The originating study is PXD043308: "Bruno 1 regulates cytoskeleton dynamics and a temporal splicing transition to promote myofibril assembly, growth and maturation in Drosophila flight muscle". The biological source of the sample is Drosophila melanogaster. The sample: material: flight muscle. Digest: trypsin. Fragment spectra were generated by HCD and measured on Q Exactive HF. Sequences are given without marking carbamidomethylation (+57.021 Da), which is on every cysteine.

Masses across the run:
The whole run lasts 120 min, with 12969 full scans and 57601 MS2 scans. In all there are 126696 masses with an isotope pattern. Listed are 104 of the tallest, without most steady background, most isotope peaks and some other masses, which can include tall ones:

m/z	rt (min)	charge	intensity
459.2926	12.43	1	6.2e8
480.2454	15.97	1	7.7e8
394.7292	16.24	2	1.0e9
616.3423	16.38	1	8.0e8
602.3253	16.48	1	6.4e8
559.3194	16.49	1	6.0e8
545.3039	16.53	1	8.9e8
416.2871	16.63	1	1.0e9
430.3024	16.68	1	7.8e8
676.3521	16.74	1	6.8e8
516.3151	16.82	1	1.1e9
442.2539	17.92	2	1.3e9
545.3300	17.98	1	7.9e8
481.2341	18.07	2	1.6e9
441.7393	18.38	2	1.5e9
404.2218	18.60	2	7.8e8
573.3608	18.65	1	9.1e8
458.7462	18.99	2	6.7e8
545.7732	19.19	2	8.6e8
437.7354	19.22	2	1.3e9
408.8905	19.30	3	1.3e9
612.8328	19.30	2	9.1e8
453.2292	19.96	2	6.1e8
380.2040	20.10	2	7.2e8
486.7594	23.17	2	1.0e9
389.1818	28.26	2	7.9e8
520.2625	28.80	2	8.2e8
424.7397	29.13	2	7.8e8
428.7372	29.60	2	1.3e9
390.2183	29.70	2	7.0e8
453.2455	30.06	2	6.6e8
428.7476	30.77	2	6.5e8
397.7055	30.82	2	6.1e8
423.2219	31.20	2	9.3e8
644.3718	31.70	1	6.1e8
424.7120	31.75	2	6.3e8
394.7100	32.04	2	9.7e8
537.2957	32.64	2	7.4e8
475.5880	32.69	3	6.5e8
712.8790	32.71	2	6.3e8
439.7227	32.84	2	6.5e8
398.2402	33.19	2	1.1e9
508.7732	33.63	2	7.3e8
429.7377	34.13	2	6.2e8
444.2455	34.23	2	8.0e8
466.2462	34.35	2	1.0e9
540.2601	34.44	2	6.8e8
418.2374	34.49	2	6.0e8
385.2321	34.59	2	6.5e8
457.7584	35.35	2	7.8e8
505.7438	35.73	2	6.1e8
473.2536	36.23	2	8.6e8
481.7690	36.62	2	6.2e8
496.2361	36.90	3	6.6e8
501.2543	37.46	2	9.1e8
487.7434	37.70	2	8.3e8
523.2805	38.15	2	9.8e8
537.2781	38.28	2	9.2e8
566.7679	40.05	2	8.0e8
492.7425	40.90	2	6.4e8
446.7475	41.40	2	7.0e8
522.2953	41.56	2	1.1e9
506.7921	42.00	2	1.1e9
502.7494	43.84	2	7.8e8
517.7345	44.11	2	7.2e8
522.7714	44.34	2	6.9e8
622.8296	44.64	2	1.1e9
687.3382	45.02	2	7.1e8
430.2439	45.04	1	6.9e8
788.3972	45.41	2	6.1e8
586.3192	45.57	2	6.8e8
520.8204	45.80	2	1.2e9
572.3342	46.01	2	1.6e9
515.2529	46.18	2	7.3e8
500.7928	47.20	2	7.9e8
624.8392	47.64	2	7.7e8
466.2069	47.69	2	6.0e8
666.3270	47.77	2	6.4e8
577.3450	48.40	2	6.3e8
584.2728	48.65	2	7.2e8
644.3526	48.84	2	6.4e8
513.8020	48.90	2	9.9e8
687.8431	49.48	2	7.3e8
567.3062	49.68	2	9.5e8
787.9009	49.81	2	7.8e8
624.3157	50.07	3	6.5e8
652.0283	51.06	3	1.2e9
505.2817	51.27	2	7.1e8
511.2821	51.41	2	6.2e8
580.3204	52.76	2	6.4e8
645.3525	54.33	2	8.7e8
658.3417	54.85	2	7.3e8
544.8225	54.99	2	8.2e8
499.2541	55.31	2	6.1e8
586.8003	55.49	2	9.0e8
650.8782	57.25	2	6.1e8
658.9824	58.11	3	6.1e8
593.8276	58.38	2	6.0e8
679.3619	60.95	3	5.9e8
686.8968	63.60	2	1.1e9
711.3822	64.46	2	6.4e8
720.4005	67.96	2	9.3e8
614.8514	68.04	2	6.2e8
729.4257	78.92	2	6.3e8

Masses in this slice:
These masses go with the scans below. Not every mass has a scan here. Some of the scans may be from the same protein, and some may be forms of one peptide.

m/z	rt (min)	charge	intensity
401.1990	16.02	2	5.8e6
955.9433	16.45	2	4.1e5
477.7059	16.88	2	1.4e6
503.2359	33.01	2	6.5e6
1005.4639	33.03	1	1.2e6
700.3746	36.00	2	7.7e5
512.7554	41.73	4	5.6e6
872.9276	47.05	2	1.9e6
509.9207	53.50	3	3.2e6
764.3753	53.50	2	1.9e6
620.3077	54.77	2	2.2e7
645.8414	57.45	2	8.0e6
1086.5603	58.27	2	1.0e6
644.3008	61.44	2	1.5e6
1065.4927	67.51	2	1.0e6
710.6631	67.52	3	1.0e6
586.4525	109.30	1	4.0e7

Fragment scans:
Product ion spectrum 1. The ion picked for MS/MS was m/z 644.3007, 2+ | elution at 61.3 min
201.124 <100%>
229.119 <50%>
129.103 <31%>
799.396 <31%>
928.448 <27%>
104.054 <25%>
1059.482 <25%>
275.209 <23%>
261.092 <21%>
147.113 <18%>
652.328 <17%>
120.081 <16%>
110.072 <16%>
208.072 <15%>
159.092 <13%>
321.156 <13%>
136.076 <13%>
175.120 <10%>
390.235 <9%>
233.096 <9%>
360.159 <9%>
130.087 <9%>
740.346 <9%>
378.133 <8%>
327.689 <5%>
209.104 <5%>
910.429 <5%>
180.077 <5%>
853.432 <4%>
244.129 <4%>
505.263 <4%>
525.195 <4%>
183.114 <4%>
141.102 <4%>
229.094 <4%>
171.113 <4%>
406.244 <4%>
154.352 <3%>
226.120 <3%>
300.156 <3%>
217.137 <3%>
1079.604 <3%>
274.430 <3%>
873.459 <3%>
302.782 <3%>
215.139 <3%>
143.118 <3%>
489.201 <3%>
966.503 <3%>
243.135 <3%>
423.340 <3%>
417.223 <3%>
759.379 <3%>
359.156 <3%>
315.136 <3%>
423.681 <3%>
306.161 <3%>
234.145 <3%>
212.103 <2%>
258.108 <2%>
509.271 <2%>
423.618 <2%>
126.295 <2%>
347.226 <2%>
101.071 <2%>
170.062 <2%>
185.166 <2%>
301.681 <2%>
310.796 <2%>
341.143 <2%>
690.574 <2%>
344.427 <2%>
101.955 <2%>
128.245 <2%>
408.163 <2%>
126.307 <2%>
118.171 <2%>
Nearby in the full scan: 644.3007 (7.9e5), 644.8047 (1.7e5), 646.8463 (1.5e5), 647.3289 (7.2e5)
Ions assigned: [(104.05, "imm(M)"), (120.08, "imm(F)"), (129.10, "y1-H2O"), (130.09, "y1-NH3"), (147.11, "y1"), (201.12, "a2"), (229.12, "b2"), (233.10, "internal-ME-CO"), (244.13, "internal-DK"), (261.09, "internal-ME"), (275.21, "y2"), (359.16, "internal-DDK"), (360.16, "b3"), (378.13, "internal-FDD"), (390.24, "y3"), (489.20, "b4"), (505.26, "y4"), (525.20, "internal-FFDD"), (652.33, "y5"), (799.40, "y6"), (910.43, "y7-H2O"), (928.45, "y7"), (1059.48, "y8")]
Best match: DLMEFFDDKK
Estimated confidence: near certain, 99%
From: Large ribosomal subunit protein uL29m (mRpL47, Q8T3V6)

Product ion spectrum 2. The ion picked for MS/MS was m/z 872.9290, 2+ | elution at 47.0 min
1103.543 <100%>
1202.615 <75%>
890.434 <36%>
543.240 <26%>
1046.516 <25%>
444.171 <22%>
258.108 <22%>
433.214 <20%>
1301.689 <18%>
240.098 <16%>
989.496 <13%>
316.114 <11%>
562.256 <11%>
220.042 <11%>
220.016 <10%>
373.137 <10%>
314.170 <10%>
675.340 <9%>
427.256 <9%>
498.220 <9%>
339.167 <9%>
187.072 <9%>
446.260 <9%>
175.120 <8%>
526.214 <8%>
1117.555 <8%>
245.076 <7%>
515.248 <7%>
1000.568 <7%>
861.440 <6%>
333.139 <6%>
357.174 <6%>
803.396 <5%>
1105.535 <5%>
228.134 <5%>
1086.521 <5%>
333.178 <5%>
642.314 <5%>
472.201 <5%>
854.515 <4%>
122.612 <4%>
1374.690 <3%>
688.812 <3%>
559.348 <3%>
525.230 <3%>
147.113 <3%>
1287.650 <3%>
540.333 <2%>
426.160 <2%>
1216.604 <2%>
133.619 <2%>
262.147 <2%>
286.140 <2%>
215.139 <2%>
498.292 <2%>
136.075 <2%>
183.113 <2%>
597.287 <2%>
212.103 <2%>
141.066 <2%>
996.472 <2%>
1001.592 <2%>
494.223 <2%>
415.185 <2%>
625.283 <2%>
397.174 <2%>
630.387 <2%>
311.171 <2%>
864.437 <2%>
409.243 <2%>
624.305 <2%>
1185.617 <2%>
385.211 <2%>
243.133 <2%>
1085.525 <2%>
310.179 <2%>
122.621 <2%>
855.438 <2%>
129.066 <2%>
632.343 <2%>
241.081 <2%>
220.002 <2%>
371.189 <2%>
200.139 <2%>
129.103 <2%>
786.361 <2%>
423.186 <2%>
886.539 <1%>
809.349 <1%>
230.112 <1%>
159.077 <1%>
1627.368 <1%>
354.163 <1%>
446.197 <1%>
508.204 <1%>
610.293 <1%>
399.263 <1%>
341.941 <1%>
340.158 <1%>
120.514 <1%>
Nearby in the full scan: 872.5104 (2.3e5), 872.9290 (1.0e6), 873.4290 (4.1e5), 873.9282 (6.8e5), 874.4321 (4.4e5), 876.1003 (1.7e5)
Ions assigned: [(159.08, "a2"), (175.12, "y1"), (187.07, "b2"), (200.14, "internal-QV-CO"), (215.14, "internal-LE-CO"), (228.13, "internal-QV"), (230.11, "internal-EQ-CO"), (240.10, "internal-EQ-H2O"), (243.13, "internal-LE"), (245.08, "internal-DE"), (258.11, "internal-EQ"), (262.15, "y2"), (316.11, "b3"), (339.17, "internal-EQV-H2O"), (357.17, "internal-EQV"), (371.19, "internal-QLE"), (373.14, "internal-DEQ"), (426.16, "b4-H2O"), (433.21, "y4"), (444.17, "b4"), (472.20, "internal-DEQV"), (515.25, "y10-NH3^2+"), (525.23, "b5-H2O"), (526.21, "b5-NH3"), (543.24, "b5"), (562.26, "y5"), (624.31, "b6-H2O"), (625.28, "b6-NH3"), (642.31, "b6"), (675.34, "y6"), (786.36, "y7-NH3"), (803.40, "y7"), (890.43, "y8"), (989.50, "y9"), (1046.52, "y10"), (1085.53, "y11-H2O"), (1086.52, "y11-NH3"), (1103.54, "y11"), (1202.62, "y12"), (1301.69, "y13")]
Best match: ADEQVVGGVSQLEGNSR
Estimated confidence: near certain, 99%
From: Cystatin-like protein (Cys, P23779)

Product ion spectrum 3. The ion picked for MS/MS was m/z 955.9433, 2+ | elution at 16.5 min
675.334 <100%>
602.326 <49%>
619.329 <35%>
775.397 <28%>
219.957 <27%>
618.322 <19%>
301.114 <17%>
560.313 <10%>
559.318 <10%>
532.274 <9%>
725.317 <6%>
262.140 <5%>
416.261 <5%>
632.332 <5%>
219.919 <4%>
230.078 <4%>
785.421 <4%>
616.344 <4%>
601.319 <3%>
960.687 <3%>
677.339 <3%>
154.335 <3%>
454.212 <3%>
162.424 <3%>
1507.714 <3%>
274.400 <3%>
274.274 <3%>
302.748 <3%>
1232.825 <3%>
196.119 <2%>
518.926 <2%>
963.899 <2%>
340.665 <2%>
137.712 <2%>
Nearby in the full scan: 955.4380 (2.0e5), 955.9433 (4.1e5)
Ions assigned: nothing assigned
Best match: unidentified

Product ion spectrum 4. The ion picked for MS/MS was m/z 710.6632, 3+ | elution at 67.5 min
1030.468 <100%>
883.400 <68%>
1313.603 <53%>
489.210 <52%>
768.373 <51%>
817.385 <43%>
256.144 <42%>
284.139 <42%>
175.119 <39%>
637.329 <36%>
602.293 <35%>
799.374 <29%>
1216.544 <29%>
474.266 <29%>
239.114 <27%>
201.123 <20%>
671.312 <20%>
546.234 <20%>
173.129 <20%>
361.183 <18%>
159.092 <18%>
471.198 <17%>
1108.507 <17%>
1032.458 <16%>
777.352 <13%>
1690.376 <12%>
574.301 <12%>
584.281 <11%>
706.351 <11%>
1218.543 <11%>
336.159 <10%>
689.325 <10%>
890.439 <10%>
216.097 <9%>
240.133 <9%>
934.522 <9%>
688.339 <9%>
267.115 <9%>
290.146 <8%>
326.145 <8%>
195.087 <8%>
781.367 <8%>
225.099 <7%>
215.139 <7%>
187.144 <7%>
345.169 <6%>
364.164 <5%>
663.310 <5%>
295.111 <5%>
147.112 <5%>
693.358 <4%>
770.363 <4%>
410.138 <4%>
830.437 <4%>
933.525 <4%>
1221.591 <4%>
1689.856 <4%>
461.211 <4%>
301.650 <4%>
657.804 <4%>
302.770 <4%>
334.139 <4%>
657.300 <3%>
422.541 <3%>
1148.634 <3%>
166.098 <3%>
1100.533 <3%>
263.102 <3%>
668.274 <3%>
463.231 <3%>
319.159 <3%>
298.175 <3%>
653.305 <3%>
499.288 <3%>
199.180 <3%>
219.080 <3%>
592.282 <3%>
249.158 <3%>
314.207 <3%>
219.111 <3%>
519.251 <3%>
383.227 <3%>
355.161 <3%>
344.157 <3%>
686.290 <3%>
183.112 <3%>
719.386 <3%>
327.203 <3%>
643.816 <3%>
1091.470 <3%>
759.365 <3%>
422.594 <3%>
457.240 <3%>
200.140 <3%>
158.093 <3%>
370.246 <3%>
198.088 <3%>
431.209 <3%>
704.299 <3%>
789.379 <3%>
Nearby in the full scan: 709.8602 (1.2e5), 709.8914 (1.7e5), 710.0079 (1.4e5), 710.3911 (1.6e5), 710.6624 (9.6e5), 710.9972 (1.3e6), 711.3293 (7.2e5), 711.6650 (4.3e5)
Ions assigned: [(158.09, "y1-NH3"), (159.09, "imm(W)"), (175.12, "y1"), (198.09, "internal-SQ-H2O"), (216.10, "internal-SQ"), (239.11, "b2"), (256.14, "internal-PW-CO"), (263.10, "internal-FD"), (267.12, "internal-MY-CO"), (284.14, "internal-PW"), (290.15, "y2"), (295.11, "internal-MY"), (301.65, "b5^2+"), (326.15, "b3"), (336.16, "b6-H2O^2+"), (344.16, "y3-NH3"), (345.17, "b6^2+"), (361.18, "y3"), (410.14, "internal-DMY"), (431.21, "internal-PWF"), (457.24, "y4-NH3"), (461.21, "a4"), (471.20, "b4-H2O"), (474.27, "y4"), (489.21, "b4"), (546.23, "internal-PWFD"), (574.30, "a5"), (584.28, "b5-H2O"), (602.29, "b5"), (637.33, "y5"), (657.30, "y10^2+"), (657.80, "y10^2+ isotope"), (671.31, "b6-H2O"), (689.33, "b6"), (768.37, "y6"), (799.37, "b7-H2O"), (817.39, "b7"), (883.40, "y7"), (1030.47, "y8"), (1216.54, "y9"), (1313.60, "y10")]
Best match: HTSYISQPWFDMYLADR
Estimated confidence: near certain, 99%
From: Carnitine palmitoyltransferase 2 (CPT2, Q9VZW7)
Probable second peptide in the scan: SILSMINAEVGCK [z=2] - y1 147.11, b2 201.12, b3 314.21, y3 364.16, y4 463.23, y6 663.31, y7 777.35, y8 890.44, y10 1108.51, y11 1221.59

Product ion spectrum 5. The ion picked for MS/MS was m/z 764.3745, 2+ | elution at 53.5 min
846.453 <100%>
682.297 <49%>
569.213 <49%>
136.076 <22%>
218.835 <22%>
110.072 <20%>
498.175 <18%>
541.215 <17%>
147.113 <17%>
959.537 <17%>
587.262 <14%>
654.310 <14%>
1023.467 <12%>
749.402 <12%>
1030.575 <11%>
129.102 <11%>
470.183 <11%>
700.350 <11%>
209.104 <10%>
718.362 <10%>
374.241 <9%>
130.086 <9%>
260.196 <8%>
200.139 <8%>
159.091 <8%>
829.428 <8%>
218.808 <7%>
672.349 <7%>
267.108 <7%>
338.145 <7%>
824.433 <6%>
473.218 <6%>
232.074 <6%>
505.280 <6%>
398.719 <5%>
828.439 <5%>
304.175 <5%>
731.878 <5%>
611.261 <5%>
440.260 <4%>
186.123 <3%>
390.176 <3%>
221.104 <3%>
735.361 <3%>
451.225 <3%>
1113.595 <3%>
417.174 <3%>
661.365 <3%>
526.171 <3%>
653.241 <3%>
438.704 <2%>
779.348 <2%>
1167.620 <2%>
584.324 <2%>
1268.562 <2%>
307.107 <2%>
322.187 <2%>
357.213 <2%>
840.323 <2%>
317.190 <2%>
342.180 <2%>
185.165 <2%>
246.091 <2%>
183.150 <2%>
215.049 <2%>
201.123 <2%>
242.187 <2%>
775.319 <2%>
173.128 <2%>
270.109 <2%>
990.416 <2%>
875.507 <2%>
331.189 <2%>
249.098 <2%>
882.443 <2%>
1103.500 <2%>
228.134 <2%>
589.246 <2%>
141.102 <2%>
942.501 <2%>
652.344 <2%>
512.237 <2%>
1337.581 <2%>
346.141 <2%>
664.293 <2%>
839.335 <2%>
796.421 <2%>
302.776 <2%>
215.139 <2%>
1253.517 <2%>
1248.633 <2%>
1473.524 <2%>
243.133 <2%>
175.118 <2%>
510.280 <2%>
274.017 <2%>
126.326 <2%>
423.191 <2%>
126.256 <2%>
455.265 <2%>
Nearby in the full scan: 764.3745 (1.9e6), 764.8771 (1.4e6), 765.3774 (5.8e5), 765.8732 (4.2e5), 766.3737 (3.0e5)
Ions assigned: [(110.07, "imm(H)"), (129.10, "y1-H2O"), (130.09, "y1-NH3"), (147.11, "y1"), (200.14, "internal-NL-CO"), (209.10, "internal-HA"), (228.13, "internal-NL"), (232.07, "b2"), (242.19, "y2-H2O"), (246.09, "internal-MN"), (249.10, "internal-EH-H2O"), (260.20, "y2"), (267.11, "internal-EH"), (322.19, "internal-HAL"), (338.15, "internal-EHA"), (342.18, "internal-PPF"), (357.21, "y3-NH3"), (374.24, "y3"), (390.18, "b7^2+"), (438.70, "b8^2+"), (455.27, "internal-LPPF"), (470.18, "a4"), (473.22, "internal-PPFM"), (498.18, "b4"), (505.28, "y4"), (512.24, "b9^2+"), (541.22, "a5"), (569.21, "b5"), (584.32, "y10^2+"), (587.26, "internal-PPFMN"), (652.34, "y5"), (664.29, "b6-H2O"), (682.30, "b6"), (700.35, "internal-PPFMNL"), (749.40, "y6"), (779.35, "b7"), (829.43, "y7-NH3"), (846.45, "y7"), (942.50, "y8-NH3"), (959.54, "y8"), (1023.47, "b9"), (1030.58, "y9"), (1167.62, "y10"), (1268.56, "b11")]
Best match: ACEHALPPFMNLK
Estimated confidence: near certain, 99%
From: Large ribosomal subunit protein uL29m (mRpL47, Q8T3V6)

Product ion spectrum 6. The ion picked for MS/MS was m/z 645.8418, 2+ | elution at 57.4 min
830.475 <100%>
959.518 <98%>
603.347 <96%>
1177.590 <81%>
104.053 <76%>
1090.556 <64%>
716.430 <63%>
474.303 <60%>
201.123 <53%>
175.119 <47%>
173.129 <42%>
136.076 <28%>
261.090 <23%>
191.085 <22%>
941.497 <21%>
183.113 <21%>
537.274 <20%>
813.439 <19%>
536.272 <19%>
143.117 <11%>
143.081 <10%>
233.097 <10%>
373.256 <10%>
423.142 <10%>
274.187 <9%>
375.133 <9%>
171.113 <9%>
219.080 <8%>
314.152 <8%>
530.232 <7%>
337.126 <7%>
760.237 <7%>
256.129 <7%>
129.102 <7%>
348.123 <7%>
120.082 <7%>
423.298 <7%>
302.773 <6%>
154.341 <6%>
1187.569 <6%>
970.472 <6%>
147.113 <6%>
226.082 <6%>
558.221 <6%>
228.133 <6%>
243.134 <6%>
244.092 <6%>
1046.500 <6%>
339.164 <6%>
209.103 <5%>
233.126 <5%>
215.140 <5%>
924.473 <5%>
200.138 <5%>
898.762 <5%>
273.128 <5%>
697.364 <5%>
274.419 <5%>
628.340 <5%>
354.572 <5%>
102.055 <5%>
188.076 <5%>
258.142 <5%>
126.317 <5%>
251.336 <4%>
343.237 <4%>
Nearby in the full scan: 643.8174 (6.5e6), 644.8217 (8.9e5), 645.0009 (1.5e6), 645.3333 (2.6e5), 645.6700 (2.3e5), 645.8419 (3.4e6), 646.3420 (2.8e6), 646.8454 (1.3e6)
Ions assigned: [(102.06, "imm(E)"), (104.05, "imm(M)"), (173.13, "a2"), (175.12, "y1"), (183.11, "b2-H2O"), (191.09, "internal-SM-CO"), (200.14, "internal-NL-CO"), (201.12, "b2"), (215.14, "internal-LE-CO"), (219.08, "internal-SM"), (226.08, "internal-EN-H2O"), (228.13, "internal-NL"), (233.10, "internal-ME-CO"), (243.13, "internal-LE"), (244.09, "internal-EN"), (261.09, "internal-ME"), (274.19, "y2"), (314.15, "b3-H2O"), (348.12, "internal-SME"), (373.26, "y3"), (375.13, "internal-MEN"), (474.30, "y4"), (537.27, "y9-NH3^2+"), (558.22, "b5-NH3"), (603.35, "y5"), (716.43, "y6"), (813.44, "y7-NH3"), (830.48, "y7"), (941.50, "y8-H2O"), (959.52, "y8"), (1090.56, "y9"), (1177.59, "y10")]
Best match: ISMENLETVVR
Estimated confidence: near certain, 99%
From: Large ribosomal subunit protein uL29m (mRpL47, Q8T3V6)

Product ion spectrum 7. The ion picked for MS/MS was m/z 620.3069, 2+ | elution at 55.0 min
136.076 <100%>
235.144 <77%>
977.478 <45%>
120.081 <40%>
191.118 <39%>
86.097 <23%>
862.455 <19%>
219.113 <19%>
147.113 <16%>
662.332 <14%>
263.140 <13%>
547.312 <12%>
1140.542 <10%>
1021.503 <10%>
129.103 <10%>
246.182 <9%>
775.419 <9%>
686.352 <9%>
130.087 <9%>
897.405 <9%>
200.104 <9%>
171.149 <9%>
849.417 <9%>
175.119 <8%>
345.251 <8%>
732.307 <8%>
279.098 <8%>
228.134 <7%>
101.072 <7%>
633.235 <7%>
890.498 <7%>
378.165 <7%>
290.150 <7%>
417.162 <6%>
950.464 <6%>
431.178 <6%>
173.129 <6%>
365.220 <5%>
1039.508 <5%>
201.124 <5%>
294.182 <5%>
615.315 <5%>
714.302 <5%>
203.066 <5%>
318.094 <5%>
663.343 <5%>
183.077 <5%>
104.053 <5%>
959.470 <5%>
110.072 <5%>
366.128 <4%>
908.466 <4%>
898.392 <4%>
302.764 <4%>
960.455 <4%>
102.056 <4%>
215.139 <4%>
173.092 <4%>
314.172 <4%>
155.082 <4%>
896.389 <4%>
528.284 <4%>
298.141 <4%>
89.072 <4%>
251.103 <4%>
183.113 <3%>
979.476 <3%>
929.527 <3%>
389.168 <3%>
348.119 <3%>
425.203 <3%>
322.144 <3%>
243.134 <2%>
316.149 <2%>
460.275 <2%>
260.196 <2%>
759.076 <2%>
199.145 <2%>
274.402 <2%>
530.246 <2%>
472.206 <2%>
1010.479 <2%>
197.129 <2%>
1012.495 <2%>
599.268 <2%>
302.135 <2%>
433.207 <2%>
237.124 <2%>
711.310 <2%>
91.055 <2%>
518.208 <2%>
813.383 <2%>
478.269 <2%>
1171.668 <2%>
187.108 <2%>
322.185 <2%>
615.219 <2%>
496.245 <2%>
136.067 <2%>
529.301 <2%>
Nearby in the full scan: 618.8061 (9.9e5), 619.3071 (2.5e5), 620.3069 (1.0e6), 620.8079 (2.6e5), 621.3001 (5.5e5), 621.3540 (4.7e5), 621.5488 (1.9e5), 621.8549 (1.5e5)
Ions assigned: [(120.08, "imm(F)"), (129.10, "y1-H2O"), (130.09, "y1-NH3"), (136.08, "imm(Y)"), (147.11, "y1"), (191.12, "a2"), (219.11, "b2"), (290.15, "b3"), (294.18, "y2"), (365.22, "y3"), (528.28, "y4"), (615.32, "y5"), (686.35, "y6"), (849.42, "y7"), (950.46, "y8"), (1021.50, "y9")]
Best match: AFATYASYAFK
Estimated confidence: near certain, 99%
From: Carnitine palmitoyltransferase 2 (CPT2, Q9VZW7)

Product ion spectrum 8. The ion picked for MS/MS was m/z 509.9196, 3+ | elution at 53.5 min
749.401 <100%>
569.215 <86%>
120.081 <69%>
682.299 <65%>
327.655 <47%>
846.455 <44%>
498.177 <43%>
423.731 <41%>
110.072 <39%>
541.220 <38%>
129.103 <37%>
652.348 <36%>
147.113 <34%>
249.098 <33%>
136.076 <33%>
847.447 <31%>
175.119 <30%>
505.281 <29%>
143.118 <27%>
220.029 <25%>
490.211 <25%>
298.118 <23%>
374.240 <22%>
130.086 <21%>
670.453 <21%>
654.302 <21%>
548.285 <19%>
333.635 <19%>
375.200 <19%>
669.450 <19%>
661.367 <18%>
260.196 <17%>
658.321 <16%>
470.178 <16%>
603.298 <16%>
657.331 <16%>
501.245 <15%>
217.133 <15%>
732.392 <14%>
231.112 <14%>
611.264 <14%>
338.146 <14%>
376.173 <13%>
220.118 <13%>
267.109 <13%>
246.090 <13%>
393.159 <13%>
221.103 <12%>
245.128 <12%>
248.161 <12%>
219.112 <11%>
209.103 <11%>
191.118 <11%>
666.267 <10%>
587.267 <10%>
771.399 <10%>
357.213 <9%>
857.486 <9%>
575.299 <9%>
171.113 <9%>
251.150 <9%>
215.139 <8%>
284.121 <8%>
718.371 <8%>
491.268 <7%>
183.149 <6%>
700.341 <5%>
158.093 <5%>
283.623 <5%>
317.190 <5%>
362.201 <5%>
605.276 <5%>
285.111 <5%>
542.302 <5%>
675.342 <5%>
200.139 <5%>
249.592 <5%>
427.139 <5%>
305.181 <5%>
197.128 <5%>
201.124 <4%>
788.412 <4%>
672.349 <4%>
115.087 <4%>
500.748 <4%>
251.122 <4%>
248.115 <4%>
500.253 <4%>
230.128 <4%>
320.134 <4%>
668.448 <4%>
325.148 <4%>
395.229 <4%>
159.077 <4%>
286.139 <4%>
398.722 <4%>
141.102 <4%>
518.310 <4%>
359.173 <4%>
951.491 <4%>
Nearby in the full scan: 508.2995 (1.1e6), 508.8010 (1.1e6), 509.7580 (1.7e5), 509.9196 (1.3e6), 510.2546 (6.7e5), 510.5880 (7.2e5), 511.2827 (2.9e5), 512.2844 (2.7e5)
The same neutral mass as scan 5, at another charge and at about the same time. The peaks in common include scan 5's b6, y1, y2, y3, y4, y5, y6 and y7.
Ions assigned: [(110.07, "imm(H)"), (120.08, "imm(F)"), (129.10, "y1-H2O"), (130.09, "y1-NH3"), (147.11, "y1"), (209.10, "internal-HA"), (217.13, "internal-PF-CO"), (245.13, "internal-PF"), (246.09, "internal-MN"), (249.10, "internal-EH-H2O"), (249.59, "b4^2+"), (260.20, "y2"), (267.11, "internal-EH"), (285.11, "b5^2+"), (320.13, "internal-EHA-H2O"), (338.15, "internal-EHA"), (357.21, "y3-NH3"), (359.17, "internal-MNL"), (374.24, "y3"), (375.20, "y6^2+"), (393.16, "internal-FMN"), (423.73, "y7^2+"), (427.14, "internal-CEH"), (470.18, "a4"), (490.21, "internal-PFMN"), (498.18, "b4"), (505.28, "y4"), (541.22, "a5"), (569.22, "b5"), (587.27, "internal-PPFMN"), (603.30, "internal-PFMNL"), (652.35, "y5"), (654.30, "a6"), (682.30, "b6"), (749.40, "y6"), (846.46, "y7")]
Best match: ACEHALPPFMNLK
Estimated confidence: near certain, 99%
From: Large ribosomal subunit protein uL29m (mRpL47, Q8T3V6)

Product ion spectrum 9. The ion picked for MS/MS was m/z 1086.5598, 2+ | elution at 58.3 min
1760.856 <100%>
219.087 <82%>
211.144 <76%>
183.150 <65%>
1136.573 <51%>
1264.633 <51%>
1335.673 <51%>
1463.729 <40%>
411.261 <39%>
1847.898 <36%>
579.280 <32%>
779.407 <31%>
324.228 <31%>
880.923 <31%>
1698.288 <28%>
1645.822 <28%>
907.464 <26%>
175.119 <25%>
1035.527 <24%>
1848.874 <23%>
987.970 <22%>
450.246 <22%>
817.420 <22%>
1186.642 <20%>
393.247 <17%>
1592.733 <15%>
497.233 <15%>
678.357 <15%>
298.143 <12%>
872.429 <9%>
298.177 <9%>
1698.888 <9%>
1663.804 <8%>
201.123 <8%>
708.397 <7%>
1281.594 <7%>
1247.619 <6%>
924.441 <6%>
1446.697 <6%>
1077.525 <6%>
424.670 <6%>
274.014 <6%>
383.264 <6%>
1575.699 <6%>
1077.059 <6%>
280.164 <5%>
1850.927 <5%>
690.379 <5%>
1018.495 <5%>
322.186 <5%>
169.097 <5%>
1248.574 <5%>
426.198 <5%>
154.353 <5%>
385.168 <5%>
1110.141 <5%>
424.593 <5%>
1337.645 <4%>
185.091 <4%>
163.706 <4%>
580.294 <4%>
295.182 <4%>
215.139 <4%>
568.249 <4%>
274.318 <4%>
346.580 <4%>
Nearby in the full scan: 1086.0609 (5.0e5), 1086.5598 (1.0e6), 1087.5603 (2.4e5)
Ions assigned: [(169.10, "internal-PA"), (175.12, "y1"), (183.15, "a2"), (185.09, "internal-SP"), (201.12, "internal-LS"), (211.14, "b2"), (280.16, "internal-LSP-H2O"), (298.18, "internal-LSP"), (322.19, "y2"), (324.23, "b3"), (383.26, "a4"), (393.25, "b4-H2O"), (411.26, "b4"), (426.20, "internal-PAEQ"), (450.25, "y3"), (497.23, "internal-PAEQA"), (579.28, "y4"), (678.36, "y5"), (690.38, "b7-H2O"), (708.40, "b7"), (779.41, "y6"), (872.43, "y15-NH3^2+"), (880.92, "y15^2+"), (907.46, "y7"), (924.44, "y16^2+"), (1018.50, "y8-NH3"), (1035.53, "b10"), (1077.06, "prec-H2O^2+"), (1077.53, "prec-NH3^2+"), (1136.57, "b11"), (1247.62, "b12-NH3"), (1264.63, "b12"), (1335.67, "y11"), (1446.70, "y12-NH3"), (1463.73, "y12"), (1645.82, "y14-H2O"), (1663.80, "y14"), (1760.86, "y15"), (1847.90, "y16")]
Best match: PLLSPAEQAQTQQTVEQFR with an M+1 precursor
Estimated confidence: very likely, 90%
From: Carnitine palmitoyltransferase 2 (CPT2, Q9VZW7)

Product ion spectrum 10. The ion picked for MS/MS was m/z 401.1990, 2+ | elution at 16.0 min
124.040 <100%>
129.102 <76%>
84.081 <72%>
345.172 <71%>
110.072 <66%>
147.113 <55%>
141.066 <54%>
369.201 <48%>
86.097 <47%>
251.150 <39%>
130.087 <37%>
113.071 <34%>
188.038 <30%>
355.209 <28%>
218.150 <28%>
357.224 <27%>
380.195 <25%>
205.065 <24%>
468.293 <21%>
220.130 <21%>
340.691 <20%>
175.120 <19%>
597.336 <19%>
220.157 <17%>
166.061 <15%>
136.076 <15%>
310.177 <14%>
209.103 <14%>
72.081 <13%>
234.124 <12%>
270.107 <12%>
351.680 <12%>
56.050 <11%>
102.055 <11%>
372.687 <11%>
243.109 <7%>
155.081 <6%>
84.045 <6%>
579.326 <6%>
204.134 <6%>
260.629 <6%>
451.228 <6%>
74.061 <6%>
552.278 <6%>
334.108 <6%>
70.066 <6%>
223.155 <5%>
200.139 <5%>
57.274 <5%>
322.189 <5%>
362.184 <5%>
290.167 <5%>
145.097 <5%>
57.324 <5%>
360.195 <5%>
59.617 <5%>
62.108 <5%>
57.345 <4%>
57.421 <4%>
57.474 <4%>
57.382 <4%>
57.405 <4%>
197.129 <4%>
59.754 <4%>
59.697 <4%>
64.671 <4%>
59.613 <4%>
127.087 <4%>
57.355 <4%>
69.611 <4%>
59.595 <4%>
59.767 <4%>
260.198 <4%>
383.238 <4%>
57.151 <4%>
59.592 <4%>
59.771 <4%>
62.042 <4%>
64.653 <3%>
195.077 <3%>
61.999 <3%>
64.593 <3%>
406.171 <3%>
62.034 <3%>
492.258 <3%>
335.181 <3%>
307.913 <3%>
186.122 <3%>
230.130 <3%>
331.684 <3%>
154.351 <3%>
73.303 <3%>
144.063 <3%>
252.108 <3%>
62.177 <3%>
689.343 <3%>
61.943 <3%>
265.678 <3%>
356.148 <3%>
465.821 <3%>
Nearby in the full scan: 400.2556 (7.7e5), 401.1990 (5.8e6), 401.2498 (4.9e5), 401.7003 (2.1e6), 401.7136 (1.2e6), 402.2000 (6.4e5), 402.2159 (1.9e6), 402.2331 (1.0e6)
Ions assigned: [(84.05, "imm(E-H2O)"), (84.08, "imm(K-NH3)"), (86.10, "imm(L/I)"), (102.06, "imm(E)"), (110.07, "imm(H)"), (129.10, "y1-H2O"), (130.09, "y1-NH3"), (141.07, "b2-CH4SO"), (147.11, "y1"), (200.14, "y2-H2O"), (205.07, "b2"), (218.15, "y2"), (270.11, "b3-CH4SO"), (290.17, "y5-H2O^2+"), (322.19, "internal-LHA"), (334.11, "b3"), (340.69, "y6-CH4SO^2+"), (355.21, "y3"), (362.18, "internal-ELH-H2O"), (369.20, "prec-CH4SO^2+"), (372.69, "y6^2+"), (380.20, "internal-ELH"), (451.23, "internal-ELHA"), (468.29, "y4"), (579.33, "y5-H2O"), (597.34, "y5")]
Best match: GM(+15.99)ELHAK
Estimated confidence: near certain, 99%
From: Carnitine palmitoyltransferase 2 (CPT2, Q9VZW7)

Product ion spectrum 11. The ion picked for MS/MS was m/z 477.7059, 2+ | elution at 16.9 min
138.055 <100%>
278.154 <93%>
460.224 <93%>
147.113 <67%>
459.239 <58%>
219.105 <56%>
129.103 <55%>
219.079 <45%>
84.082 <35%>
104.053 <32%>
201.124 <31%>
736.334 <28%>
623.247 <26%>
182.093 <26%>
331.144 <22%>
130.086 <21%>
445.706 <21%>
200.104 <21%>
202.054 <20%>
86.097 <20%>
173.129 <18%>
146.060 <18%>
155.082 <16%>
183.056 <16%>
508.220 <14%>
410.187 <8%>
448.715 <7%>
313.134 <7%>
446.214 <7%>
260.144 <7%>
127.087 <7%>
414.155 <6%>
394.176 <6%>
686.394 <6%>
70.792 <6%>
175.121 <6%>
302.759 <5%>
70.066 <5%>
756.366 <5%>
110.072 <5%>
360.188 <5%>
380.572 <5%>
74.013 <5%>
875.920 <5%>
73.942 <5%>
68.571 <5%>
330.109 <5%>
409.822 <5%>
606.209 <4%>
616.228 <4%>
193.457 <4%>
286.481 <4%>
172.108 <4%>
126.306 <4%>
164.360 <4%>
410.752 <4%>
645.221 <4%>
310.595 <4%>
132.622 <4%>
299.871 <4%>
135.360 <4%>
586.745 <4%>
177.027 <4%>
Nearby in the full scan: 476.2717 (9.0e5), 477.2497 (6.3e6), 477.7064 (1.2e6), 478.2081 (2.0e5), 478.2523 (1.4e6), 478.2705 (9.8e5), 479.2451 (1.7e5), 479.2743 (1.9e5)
Ions assigned: [(84.08, "imm(K-NH3)"), (86.10, "imm(L/I)"), (104.05, "imm(M)"), (129.10, "y1-H2O"), (130.09, "y1-NH3"), (147.11, "y1"), (155.08, "b2-CH4SO"), (219.08, "b2"), (394.18, "y3"), (445.71, "prec-CH4SO^2+"), (508.22, "y4"), (623.25, "y5"), (736.33, "y6")]
Best match: AM(+15.99)IDNCSK
Estimated confidence: near certain, 99%
From: Carnitine palmitoyltransferase 2 (CPT2, Q9VZW7)

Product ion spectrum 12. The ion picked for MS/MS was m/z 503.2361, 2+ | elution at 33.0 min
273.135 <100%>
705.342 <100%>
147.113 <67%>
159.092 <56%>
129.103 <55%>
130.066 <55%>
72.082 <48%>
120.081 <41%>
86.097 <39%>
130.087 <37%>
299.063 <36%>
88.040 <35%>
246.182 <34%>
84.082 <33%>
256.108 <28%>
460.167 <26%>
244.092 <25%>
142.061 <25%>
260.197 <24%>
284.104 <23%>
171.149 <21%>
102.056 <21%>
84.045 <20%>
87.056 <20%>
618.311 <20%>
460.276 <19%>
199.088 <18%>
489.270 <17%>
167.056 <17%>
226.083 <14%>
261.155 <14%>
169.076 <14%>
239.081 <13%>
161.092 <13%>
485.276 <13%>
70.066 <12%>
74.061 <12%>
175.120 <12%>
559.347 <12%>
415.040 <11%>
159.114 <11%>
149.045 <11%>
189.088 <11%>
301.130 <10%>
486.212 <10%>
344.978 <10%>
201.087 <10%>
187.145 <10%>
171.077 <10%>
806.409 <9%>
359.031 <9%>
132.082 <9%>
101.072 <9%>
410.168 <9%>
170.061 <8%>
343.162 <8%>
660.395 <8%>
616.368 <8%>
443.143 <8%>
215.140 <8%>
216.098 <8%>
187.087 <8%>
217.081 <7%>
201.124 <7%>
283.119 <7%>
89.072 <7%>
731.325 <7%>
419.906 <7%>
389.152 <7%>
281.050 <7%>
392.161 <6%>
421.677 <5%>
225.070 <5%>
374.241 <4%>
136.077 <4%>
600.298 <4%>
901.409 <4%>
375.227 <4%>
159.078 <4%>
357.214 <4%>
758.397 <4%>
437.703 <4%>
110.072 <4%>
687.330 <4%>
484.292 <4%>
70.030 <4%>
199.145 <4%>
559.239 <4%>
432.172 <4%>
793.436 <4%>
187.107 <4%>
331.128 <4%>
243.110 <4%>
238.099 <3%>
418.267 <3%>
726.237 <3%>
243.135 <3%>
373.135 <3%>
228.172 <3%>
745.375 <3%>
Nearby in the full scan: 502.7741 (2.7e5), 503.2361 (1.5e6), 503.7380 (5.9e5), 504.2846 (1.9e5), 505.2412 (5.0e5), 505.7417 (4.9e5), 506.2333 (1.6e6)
Ions assigned: [(72.08, "imm(V)"), (84.05, "imm(E-H2O)"), (84.08, "imm(K-NH3)"), (87.06, "a1"), (102.06, "imm(E)"), (129.10, "y1-H2O"), (130.09, "y1-NH3"), (147.11, "y1"), (159.09, "imm(W)"), (228.17, "y2-H2O"), (246.18, "y2"), (273.14, "a2"), (283.12, "b2-H2O"), (284.10, "b2-NH3"), (301.13, "b2"), (331.13, "internal-SEN"), (343.16, "internal-NEV"), (357.21, "y3-H2O"), (373.14, "internal-ENE"), (375.23, "y3"), (437.70, "y7-NH3^2+"), (460.17, "internal-SENE"), (489.27, "y4"), (600.30, "y5-H2O"), (618.31, "y5"), (687.33, "y6-H2O"), (705.34, "y6")]
Best match: NWSENEVK
Estimated confidence: near certain, 99%
From: Large ribosomal subunit protein uL29m (mRpL47, Q8T3V6)

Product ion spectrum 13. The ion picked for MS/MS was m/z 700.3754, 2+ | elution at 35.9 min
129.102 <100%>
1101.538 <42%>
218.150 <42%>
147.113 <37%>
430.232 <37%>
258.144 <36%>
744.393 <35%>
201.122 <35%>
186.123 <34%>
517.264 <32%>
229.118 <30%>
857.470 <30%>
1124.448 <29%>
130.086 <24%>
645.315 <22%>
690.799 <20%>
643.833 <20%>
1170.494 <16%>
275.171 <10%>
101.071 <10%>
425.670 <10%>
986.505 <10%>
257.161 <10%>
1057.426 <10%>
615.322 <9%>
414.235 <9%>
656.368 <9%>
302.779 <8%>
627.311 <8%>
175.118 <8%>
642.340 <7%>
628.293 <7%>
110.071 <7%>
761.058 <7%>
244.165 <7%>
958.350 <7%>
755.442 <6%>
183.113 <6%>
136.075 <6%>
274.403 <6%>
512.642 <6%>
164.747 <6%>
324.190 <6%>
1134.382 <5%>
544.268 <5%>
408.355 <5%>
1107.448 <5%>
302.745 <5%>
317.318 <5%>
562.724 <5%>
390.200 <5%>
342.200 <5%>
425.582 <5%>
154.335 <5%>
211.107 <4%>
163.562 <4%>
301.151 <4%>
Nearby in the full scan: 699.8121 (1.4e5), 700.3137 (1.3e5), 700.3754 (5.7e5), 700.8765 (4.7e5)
Ions assigned: [(101.07, "imm(Q)"), (129.10, "y1-H2O"), (130.09, "y1-NH3"), (147.11, "y1"), (186.12, "internal-GK"), (201.12, "y2-NH3"), (218.15, "y2"), (301.15, "internal-GKD"), (324.19, "internal-ELV-H2O"), (342.20, "internal-ELV"), (414.24, "b4"), (430.23, "y4"), (517.26, "y5"), (615.32, "y11^2+"), (627.31, "b12^2+"), (628.29, "y6-NH3"), (643.83, "y12^2+"), (645.32, "y6"), (656.37, "b6"), (744.39, "y7"), (755.44, "b7"), (857.47, "y8"), (986.51, "y9"), (1101.54, "y10")]
Best match: IGKDELVQSPDAK
Estimated confidence: near certain, 99%
From: Carnitine palmitoyltransferase 2 (CPT2, Q9VZW7)

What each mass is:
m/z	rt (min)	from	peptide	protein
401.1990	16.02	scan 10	GM(+15.99)ELHAK	CPT2
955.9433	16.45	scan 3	unknown	-
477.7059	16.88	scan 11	AM(+15.99)IDNCSK	CPT2
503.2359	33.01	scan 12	NWSENEVK	mRpL47
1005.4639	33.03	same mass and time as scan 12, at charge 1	NWSENEVK	mRpL47
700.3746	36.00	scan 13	IGKDELVQSPDAK	CPT2
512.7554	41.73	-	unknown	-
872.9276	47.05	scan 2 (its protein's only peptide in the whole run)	ADEQVVGGVSQLEGNSR	Cys (rests on one peptide)
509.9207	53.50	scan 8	ACEHALPPFMNLK	mRpL47
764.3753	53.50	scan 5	ACEHALPPFMNLK	mRpL47
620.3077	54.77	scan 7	AFATYASYAFK	CPT2
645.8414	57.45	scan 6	ISMENLETVVR	mRpL47
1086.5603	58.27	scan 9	PLLSPAEQAQTQQTVEQFR with an M+1 precursor	CPT2
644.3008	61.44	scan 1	DLMEFFDDKK	mRpL47
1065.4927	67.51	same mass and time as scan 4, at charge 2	HTSYISQPWFDMYLADR	CPT2
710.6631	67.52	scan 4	HTSYISQPWFDMYLADR	CPT2
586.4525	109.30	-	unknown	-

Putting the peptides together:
- Scans 1, 5, 6, 8 and 12: 4 peptides of Large ribosomal subunit protein uL29m (mRpL47, Q8T3V6). These scans cover residues 58-75, 132-142 and 176-188 of its 271 residues.
- Scans 4, 7, 9, 10, 11 and 13: 6 peptides of Carnitine palmitoyltransferase 2 (CPT2, Q9VZW7). These scans cover residues 66-84, 88-94, 104-120, 194-204, 225-237 and 537-544 of its 667 residues.